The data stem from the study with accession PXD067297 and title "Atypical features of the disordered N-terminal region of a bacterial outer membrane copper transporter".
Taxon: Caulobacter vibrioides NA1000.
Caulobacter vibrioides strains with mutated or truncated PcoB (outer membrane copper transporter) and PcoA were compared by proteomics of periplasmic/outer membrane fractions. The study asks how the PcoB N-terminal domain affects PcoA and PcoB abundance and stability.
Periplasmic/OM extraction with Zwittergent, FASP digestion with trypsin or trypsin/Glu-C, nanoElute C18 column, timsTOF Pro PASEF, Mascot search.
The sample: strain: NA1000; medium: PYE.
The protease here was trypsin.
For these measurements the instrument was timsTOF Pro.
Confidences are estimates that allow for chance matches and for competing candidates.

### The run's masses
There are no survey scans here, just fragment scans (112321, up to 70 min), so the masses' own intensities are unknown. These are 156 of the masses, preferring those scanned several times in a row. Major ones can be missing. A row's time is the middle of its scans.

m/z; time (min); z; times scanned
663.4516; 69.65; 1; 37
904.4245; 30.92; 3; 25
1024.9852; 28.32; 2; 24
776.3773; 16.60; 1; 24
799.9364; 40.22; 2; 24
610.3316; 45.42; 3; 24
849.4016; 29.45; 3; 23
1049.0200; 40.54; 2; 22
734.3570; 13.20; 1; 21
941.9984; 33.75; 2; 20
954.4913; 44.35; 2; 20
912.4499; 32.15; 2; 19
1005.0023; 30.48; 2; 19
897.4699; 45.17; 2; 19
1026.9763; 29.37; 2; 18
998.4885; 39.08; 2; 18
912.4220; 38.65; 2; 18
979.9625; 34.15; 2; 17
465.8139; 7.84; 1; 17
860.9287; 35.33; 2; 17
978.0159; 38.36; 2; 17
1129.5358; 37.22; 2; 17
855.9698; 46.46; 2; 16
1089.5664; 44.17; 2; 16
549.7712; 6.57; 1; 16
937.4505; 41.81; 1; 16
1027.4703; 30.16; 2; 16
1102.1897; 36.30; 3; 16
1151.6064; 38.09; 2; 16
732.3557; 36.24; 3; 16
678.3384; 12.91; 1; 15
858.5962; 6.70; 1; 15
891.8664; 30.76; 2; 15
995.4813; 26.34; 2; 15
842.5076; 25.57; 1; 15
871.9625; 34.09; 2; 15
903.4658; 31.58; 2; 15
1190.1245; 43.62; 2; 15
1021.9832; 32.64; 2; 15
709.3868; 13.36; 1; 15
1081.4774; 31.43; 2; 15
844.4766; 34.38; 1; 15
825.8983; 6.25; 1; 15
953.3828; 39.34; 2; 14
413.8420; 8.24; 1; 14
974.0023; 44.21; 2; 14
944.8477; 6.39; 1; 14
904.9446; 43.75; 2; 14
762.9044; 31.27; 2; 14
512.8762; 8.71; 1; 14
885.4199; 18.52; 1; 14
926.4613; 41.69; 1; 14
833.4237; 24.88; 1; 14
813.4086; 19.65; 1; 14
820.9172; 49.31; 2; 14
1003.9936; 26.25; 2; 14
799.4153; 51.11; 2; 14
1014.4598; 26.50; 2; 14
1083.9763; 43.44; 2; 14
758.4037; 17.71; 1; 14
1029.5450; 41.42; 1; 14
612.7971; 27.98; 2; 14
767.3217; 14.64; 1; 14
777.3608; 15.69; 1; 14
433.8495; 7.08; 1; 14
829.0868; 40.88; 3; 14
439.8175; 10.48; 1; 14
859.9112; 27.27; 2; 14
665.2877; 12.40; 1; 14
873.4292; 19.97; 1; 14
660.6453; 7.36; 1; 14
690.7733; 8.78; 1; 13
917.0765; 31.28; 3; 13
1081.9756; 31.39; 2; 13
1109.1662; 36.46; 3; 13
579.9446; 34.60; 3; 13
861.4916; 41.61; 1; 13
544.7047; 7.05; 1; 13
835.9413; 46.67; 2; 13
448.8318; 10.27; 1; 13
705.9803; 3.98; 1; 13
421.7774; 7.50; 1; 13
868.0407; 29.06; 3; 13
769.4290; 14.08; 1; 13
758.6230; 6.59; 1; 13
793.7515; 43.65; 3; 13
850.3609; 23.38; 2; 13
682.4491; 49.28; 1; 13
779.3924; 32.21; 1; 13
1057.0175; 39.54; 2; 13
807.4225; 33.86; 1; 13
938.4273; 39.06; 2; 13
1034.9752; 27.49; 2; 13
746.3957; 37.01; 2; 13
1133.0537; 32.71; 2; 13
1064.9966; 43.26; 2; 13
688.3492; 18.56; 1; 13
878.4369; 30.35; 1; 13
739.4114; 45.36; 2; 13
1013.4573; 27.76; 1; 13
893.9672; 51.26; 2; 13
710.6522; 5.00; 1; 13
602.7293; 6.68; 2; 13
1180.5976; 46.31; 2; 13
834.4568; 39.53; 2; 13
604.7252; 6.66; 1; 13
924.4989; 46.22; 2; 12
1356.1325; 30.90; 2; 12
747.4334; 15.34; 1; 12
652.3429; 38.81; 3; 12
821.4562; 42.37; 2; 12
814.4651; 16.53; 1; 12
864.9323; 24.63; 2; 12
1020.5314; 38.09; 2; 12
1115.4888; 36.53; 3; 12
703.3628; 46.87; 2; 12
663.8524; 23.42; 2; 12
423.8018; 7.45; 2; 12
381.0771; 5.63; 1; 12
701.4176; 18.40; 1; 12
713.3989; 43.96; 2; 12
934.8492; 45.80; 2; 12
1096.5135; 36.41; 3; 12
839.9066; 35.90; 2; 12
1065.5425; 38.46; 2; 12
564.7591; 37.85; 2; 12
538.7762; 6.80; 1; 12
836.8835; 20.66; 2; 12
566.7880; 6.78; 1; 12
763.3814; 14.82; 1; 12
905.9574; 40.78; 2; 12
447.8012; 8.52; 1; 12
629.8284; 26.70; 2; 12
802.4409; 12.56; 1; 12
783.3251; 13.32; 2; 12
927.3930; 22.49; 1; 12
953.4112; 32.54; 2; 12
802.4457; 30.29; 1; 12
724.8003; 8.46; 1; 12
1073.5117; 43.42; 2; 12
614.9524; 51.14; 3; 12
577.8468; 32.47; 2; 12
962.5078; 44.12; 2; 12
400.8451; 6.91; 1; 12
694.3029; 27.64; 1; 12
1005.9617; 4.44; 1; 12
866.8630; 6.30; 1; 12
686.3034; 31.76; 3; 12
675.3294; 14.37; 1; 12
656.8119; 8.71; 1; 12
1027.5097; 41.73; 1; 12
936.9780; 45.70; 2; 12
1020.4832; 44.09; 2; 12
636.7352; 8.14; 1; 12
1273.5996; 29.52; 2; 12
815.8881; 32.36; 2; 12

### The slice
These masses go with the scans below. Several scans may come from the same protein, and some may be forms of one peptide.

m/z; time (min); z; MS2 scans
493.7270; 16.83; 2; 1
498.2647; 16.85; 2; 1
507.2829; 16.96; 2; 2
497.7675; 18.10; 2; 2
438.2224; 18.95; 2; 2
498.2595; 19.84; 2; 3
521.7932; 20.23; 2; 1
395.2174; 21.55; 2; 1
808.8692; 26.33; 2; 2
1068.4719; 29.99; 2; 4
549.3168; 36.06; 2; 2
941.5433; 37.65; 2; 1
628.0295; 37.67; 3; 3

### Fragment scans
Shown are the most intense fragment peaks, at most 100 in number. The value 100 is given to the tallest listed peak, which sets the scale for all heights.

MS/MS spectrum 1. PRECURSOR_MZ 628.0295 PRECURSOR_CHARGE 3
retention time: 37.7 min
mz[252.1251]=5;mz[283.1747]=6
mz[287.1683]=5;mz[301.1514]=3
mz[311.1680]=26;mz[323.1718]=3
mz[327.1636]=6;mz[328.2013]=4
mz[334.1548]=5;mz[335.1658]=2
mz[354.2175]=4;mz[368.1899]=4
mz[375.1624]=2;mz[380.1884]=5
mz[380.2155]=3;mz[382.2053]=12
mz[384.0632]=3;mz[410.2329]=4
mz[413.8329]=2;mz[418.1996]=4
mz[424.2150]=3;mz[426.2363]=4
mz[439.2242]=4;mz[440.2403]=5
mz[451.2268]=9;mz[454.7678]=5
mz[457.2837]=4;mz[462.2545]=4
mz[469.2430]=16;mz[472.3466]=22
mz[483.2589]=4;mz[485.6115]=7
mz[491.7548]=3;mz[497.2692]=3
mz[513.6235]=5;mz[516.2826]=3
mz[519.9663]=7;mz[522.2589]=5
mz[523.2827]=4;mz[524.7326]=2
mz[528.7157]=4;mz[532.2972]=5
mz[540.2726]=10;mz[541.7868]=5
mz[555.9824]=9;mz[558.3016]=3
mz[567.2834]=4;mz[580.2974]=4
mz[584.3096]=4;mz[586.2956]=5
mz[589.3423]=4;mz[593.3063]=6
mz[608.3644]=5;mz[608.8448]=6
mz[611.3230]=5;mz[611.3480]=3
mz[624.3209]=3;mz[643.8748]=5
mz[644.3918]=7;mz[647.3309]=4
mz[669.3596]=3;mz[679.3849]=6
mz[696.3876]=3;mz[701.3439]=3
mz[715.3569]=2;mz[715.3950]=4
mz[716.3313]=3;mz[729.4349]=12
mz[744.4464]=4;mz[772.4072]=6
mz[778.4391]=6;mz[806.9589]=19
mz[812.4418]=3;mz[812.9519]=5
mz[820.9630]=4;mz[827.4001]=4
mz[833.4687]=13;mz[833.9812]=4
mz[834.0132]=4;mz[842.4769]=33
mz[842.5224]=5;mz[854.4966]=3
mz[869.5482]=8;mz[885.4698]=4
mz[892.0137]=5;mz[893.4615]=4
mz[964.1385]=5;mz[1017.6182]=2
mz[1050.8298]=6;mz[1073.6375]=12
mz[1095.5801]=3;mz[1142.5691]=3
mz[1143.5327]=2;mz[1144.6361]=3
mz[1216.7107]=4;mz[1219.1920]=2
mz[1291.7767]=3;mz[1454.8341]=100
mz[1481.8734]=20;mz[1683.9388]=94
Possible sequences:
  VVAGTPAAAAGFKPGDVILK (high, 99%)
Peak annotations:
- 283.17: internal KPG
- 327.16: internal AGTP
- 382.21: internal PAAAA
- 410.23: b5-H2O
- 472.35: y4
- 608.36: y12^2+
- 611.32: b14-NH3^2+
- 643.87: y13^2+
- 644.39: y6
- 679.38: y14^2+
- 778.44: y16^2+
- 806.96: y17^2+
- 833.47: y18-H2O^2+
- 842.48: y18^2+
- 869.55: y8
- 892.01: y19^2+
- 1073.64: y10
- 1454.83: y15
- 1683.94: y18

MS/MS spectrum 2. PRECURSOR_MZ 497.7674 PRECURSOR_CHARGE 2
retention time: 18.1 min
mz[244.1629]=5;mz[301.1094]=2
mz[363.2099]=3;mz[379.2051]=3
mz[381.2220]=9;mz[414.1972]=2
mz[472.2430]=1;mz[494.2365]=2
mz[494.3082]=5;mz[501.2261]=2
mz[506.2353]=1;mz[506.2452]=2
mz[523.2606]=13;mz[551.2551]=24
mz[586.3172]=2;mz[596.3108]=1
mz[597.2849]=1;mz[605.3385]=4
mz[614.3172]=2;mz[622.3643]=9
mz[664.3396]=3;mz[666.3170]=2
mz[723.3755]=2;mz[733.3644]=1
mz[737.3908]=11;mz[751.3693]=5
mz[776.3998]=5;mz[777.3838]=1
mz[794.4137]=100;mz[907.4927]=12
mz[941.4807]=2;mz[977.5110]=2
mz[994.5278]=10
Possible sequences:
  SLGDQIHPK (high, 99%)
Peak annotations:
- 244.16: y2
- 363.21: y3-H2O
- 379.21: internal QIH
- 381.22: y3
- 414.20: internal LGDQ
- 494.24: internal DQIH
- 494.31: y4
- 501.23: b5
- 586.32: a6
- 596.31: b6-H2O
- 597.28: b6-NH3
- 605.34: y5-NH3
- 614.32: b6
- 622.36: y5
- 723.38: a7
- 733.36: b7-H2O
- 737.39: y6
- 751.37: b7
- 776.40: y7-H2O
- 777.38: y7-NH3
- 794.41: y7
- 907.49: y8
- 994.53: prec

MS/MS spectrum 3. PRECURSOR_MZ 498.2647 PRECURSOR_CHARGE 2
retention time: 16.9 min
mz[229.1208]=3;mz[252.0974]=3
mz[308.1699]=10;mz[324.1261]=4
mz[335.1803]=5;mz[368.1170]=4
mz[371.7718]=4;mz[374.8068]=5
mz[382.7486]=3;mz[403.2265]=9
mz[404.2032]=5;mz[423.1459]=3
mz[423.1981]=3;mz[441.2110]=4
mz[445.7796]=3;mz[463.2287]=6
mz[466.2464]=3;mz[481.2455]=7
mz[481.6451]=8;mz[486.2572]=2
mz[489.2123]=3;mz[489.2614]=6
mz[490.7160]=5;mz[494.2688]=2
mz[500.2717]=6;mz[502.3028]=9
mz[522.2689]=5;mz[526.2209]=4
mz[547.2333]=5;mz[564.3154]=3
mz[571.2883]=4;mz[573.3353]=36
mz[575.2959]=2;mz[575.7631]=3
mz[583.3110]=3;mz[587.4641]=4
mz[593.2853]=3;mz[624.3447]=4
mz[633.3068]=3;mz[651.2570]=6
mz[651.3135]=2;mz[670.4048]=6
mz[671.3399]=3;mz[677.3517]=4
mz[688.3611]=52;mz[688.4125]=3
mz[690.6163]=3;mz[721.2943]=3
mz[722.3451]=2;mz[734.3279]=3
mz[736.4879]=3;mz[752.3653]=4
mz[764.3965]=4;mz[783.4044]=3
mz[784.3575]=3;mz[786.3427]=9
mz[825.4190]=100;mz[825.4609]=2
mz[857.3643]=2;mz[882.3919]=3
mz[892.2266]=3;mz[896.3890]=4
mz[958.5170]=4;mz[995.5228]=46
Possible sequences:
  GIHDAVVER (high, 99%)
Peak annotations:
- 308.17: b3
- 403.23: y3
- 404.20: y7-H2O^2+
- 423.20: b4
- 489.26: prec-H2O^2+
- 502.30: y4
- 573.34: y5
- 575.30: b6-H2O
- 671.34: y6-NH3
- 688.36: y6
- 825.42: y7
- 995.52: prec

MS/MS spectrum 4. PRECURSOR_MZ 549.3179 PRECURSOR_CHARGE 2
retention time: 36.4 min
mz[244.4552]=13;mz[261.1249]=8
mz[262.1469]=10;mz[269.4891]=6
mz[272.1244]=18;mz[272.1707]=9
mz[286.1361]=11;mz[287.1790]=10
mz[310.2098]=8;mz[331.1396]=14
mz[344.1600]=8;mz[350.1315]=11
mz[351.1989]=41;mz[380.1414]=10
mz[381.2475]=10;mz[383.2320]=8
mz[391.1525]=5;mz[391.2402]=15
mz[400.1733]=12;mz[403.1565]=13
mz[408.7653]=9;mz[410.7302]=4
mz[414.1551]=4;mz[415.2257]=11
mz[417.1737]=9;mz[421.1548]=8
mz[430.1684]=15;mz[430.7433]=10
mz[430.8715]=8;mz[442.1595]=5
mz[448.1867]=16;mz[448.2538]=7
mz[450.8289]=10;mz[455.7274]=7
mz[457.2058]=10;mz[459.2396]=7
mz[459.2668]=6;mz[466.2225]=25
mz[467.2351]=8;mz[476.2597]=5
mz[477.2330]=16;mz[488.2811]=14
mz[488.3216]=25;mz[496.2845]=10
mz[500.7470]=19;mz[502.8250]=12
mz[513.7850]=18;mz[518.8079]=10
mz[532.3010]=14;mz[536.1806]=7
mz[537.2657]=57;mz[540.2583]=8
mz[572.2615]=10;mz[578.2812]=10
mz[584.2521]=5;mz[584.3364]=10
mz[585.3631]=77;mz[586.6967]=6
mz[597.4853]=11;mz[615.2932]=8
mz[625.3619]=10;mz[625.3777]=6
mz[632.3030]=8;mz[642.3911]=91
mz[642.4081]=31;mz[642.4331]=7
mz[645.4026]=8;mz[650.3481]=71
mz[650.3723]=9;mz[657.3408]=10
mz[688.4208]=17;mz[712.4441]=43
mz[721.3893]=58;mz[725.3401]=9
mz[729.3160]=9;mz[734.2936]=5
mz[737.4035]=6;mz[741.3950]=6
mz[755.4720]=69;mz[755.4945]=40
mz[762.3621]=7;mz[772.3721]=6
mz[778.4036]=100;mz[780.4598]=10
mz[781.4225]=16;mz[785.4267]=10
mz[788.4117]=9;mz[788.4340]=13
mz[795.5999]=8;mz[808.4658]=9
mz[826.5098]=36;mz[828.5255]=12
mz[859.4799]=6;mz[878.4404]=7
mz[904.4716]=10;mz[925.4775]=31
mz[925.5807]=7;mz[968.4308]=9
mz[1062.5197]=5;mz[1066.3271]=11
Possible sequences:
  GDVALGPLISR (high, 99%)
Peak annotations:
- 262.15: y2
- 272.12: b3
- 286.14: internal DVA
- 381.25: internal LGPL
- 488.32: y4
- 585.36: y5
- 625.36: y6-NH3
- 642.39: y6
- 755.47: y7
- 826.51: y8
- 925.58: y9
Probably mixed in: GDFGALADGFK/2 at m/z 549.26, with y3 351.20, y5 537.27, b7 632.30, y6 650.35, y7 721.39, y8 778.40, y9 925.48

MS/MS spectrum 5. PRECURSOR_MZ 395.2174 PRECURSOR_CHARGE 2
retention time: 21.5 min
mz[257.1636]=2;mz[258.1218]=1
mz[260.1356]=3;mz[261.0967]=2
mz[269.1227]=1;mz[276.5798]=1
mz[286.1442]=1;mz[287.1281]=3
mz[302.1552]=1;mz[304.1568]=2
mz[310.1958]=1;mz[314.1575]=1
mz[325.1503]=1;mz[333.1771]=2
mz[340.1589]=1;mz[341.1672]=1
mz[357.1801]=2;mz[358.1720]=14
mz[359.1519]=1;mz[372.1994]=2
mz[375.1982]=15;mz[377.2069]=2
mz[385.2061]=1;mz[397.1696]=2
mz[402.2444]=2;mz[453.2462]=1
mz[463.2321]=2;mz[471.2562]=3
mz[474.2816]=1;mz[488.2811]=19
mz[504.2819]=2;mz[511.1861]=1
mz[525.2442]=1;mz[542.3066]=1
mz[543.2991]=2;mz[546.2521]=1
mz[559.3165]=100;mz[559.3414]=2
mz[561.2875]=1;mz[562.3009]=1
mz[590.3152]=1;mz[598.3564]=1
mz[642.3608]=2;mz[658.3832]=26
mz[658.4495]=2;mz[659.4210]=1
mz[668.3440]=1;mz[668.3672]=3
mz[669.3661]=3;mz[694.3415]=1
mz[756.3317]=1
Possible sequences:
  MVAIAER (high, 99%)
Peak annotations:
- 302.16: b3
- 304.16: y2
- 358.17: y3-NH3
- 375.20: y3
- 385.21: internal AIAE
- 471.26: y4-NH3
- 488.28: y4
- 559.32: y5
- 658.38: y6

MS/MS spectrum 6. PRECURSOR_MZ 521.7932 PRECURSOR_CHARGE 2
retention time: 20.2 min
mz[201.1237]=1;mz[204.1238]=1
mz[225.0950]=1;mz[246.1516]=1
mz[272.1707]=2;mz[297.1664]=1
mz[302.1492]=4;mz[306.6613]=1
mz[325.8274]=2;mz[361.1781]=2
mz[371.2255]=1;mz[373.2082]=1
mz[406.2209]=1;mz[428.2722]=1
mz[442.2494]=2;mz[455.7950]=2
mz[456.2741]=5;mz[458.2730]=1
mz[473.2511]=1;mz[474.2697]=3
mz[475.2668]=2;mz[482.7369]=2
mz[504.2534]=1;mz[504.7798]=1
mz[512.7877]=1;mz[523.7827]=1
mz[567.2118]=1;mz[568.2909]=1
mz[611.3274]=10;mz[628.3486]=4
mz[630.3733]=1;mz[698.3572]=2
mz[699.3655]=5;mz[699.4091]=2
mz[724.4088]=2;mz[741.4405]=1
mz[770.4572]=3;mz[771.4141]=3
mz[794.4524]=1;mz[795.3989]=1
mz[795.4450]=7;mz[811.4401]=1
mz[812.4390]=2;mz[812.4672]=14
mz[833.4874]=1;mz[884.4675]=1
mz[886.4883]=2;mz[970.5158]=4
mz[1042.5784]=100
Compared with scan 5, this peptide measures about 253.15 Da heavier. Recurring here: scan 5's b3. Shifted by that mass: that scan's y3 to 628.35 (y5 here), y4 to 741.44 (y6 here), y5 to 812.47 (y7 here).
Possible sequences:
  MVAIAERPR (high, 99%)
Peak annotations:
- 272.17: y2
- 302.15: b3
- 371.23: y6^2+
- 428.27: y3
- 456.27: y8^2+
- 512.79: prec-H2O^2+
- 611.33: y5-NH3
- 628.35: y5
- 724.41: y6-NH3
- 741.44: y6
- 771.41: b7
- 794.45: y7-H2O
- 795.45: y7-NH3
- 812.47: y7
- 1042.58: prec

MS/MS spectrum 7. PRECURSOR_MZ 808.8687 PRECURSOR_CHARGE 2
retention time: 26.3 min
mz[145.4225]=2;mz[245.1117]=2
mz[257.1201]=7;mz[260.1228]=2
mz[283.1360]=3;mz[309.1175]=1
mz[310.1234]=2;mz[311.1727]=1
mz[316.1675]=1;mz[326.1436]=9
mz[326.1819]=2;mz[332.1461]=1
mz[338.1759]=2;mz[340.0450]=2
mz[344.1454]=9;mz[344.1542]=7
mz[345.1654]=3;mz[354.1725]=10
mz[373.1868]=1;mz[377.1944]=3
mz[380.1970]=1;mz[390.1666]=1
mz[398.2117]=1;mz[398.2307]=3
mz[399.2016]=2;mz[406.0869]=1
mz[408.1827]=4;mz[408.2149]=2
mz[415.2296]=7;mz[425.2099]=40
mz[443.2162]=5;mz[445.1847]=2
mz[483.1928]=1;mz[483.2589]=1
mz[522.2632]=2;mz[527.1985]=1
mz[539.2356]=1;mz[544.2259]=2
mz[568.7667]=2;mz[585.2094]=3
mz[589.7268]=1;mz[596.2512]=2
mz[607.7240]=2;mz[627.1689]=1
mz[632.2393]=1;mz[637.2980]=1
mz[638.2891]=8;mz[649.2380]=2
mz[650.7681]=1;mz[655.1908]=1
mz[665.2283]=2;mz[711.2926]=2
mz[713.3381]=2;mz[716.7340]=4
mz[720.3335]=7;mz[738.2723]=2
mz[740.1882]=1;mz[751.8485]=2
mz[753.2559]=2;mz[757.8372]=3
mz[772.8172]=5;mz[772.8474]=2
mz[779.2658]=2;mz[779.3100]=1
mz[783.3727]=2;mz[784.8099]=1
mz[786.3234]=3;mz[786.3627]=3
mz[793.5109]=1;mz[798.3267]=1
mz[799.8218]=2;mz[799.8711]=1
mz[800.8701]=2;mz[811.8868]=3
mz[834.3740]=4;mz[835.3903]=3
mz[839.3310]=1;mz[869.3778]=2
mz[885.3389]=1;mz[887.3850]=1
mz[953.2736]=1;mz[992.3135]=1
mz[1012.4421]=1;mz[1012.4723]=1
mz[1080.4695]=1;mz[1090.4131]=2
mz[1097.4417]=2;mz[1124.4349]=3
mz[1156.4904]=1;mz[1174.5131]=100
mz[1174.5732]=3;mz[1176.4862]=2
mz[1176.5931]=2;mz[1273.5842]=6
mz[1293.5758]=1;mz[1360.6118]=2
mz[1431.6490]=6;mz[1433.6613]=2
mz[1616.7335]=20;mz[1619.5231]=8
Possible sequences:
  NAASVPDQNDLDAMR (high, 99%)
Peak annotations:
- 257.12: b3
- 326.14: b4-H2O
- 344.15: internal DLD
- 344.15: b4
- 377.19: y3
- 415.23: a5
- 425.21: b5-H2O
- 443.22: b5
- 522.26: b6-H2O
- 539.24: y9^2+
- 637.30: y11^2+
- 638.29: b7-NH3
- 720.33: y6
- 751.85: y14^2+
- 783.37: b8
- 799.87: prec-H2O^2+
- 834.37: y7
- 1012.44: b10
- 1156.49: y10-H2O
- 1174.51: y10
- 1273.58: y11
- 1293.58: b13-H2O
- 1360.61: y12
- 1431.65: y13
- 1616.73: prec

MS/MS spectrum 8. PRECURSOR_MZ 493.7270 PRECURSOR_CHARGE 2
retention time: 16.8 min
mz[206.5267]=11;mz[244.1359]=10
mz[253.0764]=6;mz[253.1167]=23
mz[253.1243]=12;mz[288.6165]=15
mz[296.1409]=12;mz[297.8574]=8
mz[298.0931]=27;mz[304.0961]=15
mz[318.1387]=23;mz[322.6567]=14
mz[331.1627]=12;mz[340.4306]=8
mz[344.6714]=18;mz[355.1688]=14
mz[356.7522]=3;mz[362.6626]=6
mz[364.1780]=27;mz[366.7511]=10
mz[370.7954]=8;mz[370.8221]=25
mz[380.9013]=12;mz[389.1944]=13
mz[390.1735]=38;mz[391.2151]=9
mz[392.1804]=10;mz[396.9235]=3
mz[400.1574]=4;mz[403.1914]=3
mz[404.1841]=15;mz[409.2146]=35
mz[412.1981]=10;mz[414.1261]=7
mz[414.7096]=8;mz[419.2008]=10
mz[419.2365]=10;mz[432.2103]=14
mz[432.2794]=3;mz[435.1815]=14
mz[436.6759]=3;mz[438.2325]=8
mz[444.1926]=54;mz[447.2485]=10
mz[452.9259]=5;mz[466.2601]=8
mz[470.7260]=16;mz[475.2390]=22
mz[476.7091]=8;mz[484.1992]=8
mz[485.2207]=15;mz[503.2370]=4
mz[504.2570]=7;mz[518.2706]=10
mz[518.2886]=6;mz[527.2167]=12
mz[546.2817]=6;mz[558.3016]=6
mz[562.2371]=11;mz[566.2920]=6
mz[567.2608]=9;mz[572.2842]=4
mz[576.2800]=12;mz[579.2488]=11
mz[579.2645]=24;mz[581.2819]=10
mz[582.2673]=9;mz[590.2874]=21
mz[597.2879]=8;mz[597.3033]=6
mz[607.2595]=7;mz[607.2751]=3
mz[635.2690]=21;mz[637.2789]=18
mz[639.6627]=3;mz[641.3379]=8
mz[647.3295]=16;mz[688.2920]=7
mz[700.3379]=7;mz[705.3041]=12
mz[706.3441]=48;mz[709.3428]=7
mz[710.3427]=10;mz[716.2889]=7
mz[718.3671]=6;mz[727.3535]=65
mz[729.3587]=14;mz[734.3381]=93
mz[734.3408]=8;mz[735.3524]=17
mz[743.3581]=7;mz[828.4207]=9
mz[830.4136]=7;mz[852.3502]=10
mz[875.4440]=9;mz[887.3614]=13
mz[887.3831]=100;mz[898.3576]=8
Possible sequences:
  VC[Carbamidomethyl]HSLHAY (high, 99%)
Peak annotations:
- 253.12: y2
- 355.17: y6-H2O^2+
- 364.18: y6^2+
- 390.17: y3
- 403.19: b7^2+
- 435.18: y7-H2O^2+
- 444.19: y7^2+
- 475.24: internal HSLH
- 484.20: b4
- 485.22: prec-NH3^2+
- 572.28: y5-H2O
- 579.26: b5-H2O
- 590.29: y5
- 597.29: b5
- 706.34: a6
- 709.34: y6-H2O
- 727.35: y6
- 734.34: b6
- 887.38: y7

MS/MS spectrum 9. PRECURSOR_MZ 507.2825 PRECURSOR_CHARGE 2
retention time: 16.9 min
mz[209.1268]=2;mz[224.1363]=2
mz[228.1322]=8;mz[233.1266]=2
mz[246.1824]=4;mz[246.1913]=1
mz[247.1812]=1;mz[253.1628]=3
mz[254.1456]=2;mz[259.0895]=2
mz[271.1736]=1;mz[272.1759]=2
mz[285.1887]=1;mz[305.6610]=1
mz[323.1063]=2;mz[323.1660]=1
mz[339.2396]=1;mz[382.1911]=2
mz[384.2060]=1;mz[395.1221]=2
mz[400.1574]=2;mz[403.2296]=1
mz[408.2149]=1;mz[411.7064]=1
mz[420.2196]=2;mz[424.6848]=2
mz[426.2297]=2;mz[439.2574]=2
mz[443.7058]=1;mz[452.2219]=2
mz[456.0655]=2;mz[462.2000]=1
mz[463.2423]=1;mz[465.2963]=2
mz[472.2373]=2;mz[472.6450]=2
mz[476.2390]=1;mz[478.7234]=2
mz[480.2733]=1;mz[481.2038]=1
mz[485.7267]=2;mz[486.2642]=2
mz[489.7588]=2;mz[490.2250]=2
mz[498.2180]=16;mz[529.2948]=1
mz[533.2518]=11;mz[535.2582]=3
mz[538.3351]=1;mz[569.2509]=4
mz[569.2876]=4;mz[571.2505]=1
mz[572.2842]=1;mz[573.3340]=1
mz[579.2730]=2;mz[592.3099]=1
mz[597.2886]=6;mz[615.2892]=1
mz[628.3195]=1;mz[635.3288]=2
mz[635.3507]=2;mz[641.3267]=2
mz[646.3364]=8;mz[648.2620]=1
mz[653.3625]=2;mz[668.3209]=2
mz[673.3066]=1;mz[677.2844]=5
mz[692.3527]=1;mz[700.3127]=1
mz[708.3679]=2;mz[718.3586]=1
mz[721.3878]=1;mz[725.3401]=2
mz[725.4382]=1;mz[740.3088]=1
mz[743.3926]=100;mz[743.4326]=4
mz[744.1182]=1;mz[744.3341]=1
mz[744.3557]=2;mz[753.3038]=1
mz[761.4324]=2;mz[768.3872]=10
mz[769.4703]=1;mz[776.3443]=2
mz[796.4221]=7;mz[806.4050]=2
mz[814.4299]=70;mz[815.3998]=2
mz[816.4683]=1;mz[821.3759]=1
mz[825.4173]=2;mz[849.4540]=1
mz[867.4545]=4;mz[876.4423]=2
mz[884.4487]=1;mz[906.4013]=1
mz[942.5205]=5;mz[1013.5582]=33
Possible sequences:
  AKAPLGDDVK (high, 99%)
Peak annotations:
- 246.18: y2
- 253.16: b3-H2O
- 254.15: b3-NH3
- 271.17: b3
- 476.24: y4
- 498.22: internal PLGDD
- 533.25: y5
- 538.34: b6
- 597.29: internal PLGDDV
- 628.32: y6-H2O
- 635.35: b7-H2O
- 646.34: y6
- 653.36: b7
- 743.39: y7
- 768.39: b8
- 796.42: y8-H2O
- 814.43: y8
- 849.45: b9-H2O
- 867.45: b9
- 942.52: y9
- 1013.56: prec

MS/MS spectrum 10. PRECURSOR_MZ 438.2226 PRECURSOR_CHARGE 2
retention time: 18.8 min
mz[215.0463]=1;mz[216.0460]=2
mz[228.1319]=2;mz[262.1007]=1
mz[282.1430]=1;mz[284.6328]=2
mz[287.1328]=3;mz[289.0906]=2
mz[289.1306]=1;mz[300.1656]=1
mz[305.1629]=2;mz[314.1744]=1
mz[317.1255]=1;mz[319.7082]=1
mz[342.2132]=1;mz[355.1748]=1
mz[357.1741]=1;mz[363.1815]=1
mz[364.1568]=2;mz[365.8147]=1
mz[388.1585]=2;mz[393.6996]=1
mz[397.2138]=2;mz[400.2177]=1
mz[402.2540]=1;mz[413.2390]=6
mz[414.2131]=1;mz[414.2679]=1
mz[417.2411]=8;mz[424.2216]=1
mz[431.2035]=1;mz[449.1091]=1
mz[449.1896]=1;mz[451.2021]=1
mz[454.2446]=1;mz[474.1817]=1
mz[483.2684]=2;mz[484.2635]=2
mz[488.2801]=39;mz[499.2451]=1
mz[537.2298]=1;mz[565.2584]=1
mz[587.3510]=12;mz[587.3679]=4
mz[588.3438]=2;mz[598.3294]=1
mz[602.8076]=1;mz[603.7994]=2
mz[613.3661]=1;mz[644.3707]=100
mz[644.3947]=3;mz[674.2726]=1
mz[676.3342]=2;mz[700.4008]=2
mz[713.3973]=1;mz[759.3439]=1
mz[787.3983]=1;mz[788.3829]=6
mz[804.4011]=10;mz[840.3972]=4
Possible sequences:
  AC[Carbamidomethyl]GVAIER (high, 99%)
Peak annotations:
- 228.13: internal GVA
- 287.13: y2-NH3
- 314.17: y6-NH3^2+
- 317.13: internal C[Carbamidomethyl]GV
- 388.16: b4
- 393.70: y7-H2O^2+
- 400.22: y3-NH3
- 413.24: internal VAIE
- 417.24: y3
- 488.28: y4
- 587.35: y5
- 644.37: y6
- 804.40: y7

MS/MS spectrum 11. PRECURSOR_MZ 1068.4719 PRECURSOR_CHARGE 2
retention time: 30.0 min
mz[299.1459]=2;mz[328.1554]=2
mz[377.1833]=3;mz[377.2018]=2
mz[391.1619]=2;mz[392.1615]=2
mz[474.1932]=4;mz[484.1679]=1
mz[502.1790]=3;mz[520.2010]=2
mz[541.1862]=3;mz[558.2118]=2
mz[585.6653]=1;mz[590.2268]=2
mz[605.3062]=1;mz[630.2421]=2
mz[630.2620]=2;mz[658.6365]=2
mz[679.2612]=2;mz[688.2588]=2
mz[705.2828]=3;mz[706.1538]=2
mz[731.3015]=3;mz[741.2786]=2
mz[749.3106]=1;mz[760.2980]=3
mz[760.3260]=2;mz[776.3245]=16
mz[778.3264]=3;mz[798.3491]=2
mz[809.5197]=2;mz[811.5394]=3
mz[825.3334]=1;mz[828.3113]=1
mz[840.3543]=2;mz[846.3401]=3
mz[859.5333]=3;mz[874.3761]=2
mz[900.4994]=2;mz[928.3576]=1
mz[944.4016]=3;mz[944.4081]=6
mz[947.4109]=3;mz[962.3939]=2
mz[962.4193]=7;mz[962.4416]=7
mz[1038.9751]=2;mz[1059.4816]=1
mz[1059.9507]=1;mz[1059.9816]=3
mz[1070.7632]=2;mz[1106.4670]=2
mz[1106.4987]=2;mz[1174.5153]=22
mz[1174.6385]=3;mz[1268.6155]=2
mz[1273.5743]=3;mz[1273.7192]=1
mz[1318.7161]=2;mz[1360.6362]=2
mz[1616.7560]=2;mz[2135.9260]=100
Relative to scan 7, this peptide measures about 519.21 Da heavier. The peaks in common include scan 7's y3, y11 and y12. Shifted by that mass: that scan's b3 to 776.32 (b8 here), b5 to 962.42 (b10 here).
Possible sequences:
  FAGDENAASVPDQNDLDAMR (high, 99%)
Peak annotations:
- 377.20: y3
- 391.16: b4
- 520.20: b5
- 605.31: y5
- 688.26: b7-NH3
- 705.28: b7
- 776.32: b8
- 846.34: b9-NH3
- 944.41: b10-H2O
- 962.42: b10
- 962.44: y8
- 1059.48: b11
- 1059.95: prec-NH3^2+
- 1174.52: b12
- 1273.57: y11
- 1360.64: y12
- 1616.76: y15
- 2135.93: prec

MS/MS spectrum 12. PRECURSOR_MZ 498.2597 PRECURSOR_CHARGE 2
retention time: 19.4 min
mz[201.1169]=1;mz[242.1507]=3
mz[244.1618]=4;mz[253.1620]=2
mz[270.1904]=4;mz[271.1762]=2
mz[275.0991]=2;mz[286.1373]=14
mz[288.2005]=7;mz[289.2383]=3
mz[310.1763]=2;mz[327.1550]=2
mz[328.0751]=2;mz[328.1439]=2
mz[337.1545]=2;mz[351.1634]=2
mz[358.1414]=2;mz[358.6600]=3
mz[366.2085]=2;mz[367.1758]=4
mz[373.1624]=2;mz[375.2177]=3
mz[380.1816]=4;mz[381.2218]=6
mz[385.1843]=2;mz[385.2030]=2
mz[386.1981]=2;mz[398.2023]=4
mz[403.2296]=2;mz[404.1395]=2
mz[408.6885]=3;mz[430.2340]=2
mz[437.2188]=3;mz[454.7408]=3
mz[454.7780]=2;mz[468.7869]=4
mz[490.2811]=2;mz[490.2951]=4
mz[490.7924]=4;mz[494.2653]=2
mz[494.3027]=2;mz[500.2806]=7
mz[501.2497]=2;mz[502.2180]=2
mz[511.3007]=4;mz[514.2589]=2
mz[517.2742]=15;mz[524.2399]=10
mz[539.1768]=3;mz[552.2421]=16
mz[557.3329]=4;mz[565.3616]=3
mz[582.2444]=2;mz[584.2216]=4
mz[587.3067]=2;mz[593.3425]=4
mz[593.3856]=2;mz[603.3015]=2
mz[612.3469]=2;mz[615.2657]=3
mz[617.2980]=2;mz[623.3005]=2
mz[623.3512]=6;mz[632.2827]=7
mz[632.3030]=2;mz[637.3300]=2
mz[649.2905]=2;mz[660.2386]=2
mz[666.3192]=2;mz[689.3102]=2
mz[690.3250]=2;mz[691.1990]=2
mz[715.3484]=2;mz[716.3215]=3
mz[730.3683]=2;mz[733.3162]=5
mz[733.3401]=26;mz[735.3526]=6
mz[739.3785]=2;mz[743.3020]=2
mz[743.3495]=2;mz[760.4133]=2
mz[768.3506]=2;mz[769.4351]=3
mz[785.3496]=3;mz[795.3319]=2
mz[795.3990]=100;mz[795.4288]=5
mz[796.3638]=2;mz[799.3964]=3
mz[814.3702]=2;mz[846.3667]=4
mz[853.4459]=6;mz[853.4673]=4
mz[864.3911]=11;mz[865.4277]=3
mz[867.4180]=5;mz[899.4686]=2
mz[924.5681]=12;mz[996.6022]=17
Compared with scan 2, the neutral mass is about 0.98 Da heavier. Shared peaks include that scan's y2, y3 and y4. Moved by the same mass: scan 2's b5 to 502.22, y5 to 623.35, y7 to 795.40.
Possible sequences:
  SLGDQ[Deamidated]IHPK (high, 98%)
Peak annotations:
- 244.16: y2
- 286.14: internal LGD
- 381.22: y3
- 398.20: y7^2+
- 454.74: y8^2+
- 494.30: y4
- 502.22: b5
- 623.35: y5
- 795.40: y7

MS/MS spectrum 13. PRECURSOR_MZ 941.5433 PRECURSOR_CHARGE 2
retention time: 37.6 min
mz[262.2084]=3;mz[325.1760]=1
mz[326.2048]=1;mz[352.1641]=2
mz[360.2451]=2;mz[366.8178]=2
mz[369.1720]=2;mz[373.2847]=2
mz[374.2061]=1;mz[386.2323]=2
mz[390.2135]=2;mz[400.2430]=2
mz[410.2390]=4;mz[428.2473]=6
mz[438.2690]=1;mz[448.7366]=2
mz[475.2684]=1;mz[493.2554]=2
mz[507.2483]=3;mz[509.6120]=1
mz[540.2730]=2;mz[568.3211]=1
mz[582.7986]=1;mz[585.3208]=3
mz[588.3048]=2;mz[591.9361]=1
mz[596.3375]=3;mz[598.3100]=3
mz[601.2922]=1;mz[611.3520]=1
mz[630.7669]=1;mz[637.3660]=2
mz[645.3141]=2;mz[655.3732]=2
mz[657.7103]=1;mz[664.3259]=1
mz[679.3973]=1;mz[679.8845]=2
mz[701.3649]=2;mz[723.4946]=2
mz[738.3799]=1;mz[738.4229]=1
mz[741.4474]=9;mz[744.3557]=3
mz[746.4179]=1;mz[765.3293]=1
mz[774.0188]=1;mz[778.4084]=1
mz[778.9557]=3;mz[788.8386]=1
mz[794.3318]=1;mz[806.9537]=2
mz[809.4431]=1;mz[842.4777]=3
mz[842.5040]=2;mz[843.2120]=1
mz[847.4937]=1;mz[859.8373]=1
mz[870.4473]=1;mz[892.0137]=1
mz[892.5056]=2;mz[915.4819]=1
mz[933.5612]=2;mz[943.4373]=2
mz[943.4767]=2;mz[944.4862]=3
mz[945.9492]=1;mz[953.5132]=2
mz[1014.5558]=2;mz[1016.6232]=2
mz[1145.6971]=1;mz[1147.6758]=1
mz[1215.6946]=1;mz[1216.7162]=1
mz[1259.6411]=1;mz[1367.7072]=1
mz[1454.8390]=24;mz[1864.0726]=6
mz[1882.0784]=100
The same neutral mass as scan 1, at another charge and at about the same time. The peaks in common include that scan's y14^2+, y15, y17^2+, y18^2+ and y19^2+.
Possible sequences:
  VVAGTPAAAAGFKPGDVILK (high, 99%)
Peak annotations:
- 373.28: y3
- 410.24: b5-H2O
- 428.25: b5
- 596.34: b7
- 679.40: y14^2+
- 738.42: b9
- 741.45: y7
- 806.95: y17^2+
- 809.44: b10
- 842.48: y18^2+
- 892.01: y19^2+
- 1016.62: y9
- 1215.69: y12
- 1454.84: y15
- 1882.08: prec

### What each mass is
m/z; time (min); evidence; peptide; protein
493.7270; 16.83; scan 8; VC[Carbamidomethyl]HSLHAY; Acyl-CoA thioesterase 2 (A0A0H3CDZ4)
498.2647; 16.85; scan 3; GIHDAVVER; NAD-dependent benzaldehyde dehydrogenase II (A0A0H3C9W2)
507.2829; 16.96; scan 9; AKAPLGDDVK; Acyl-CoA thioesterase 2 (A0A0H3CDZ4)
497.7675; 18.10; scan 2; SLGDQIHPK; Acyl-CoA thioesterase 2 (A0A0H3CDZ4)
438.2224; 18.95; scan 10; AC[Carbamidomethyl]GVAIER; mmpA
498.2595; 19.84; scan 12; SLGDQ[Deamidated]IHPK; Acyl-CoA thioesterase 2 (A0A0H3CDZ4)
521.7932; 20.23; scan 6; MVAIAERPR; Acyl-CoA thioesterase 2 (A0A0H3CDZ4)
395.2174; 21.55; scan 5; MVAIAER; Acyl-CoA thioesterase 2 (A0A0H3CDZ4)
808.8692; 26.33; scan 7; NAASVPDQNDLDAMR; mmpA
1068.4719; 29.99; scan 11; FAGDENAASVPDQNDLDAMR; mmpA
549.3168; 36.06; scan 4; GDVALGPLISR; NAD-dependent benzaldehyde dehydrogenase II (A0A0H3C9W2)
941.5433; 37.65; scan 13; VVAGTPAAAAGFKPGDVILK; mmpA
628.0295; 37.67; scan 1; VVAGTPAAAAGFKPGDVILK; mmpA

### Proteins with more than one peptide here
- Scans 1, 7, 10, 11 and 13: 4 peptides of Metalloprotease MmpA (mmpA, Q9A710). These scans cover residues 32-39, 72-91 and 153-172 of its 398 residues.
- Scans 2, 5, 6, 8, 9 and 12: 5 peptides of Acyl-CoA thioesterase 2 (CCNA_03764, A0A0H3CDZ4). These scans cover residues 54-61, 137-154 and 182-191 of its 284 residues.
- Scans 3 and 4: 2 peptides of NAD-dependent benzaldehyde dehydrogenase II (CCNA_02480, A0A0H3C9W2). These scans cover residues 299-307 and 323-333 of its 487 residues.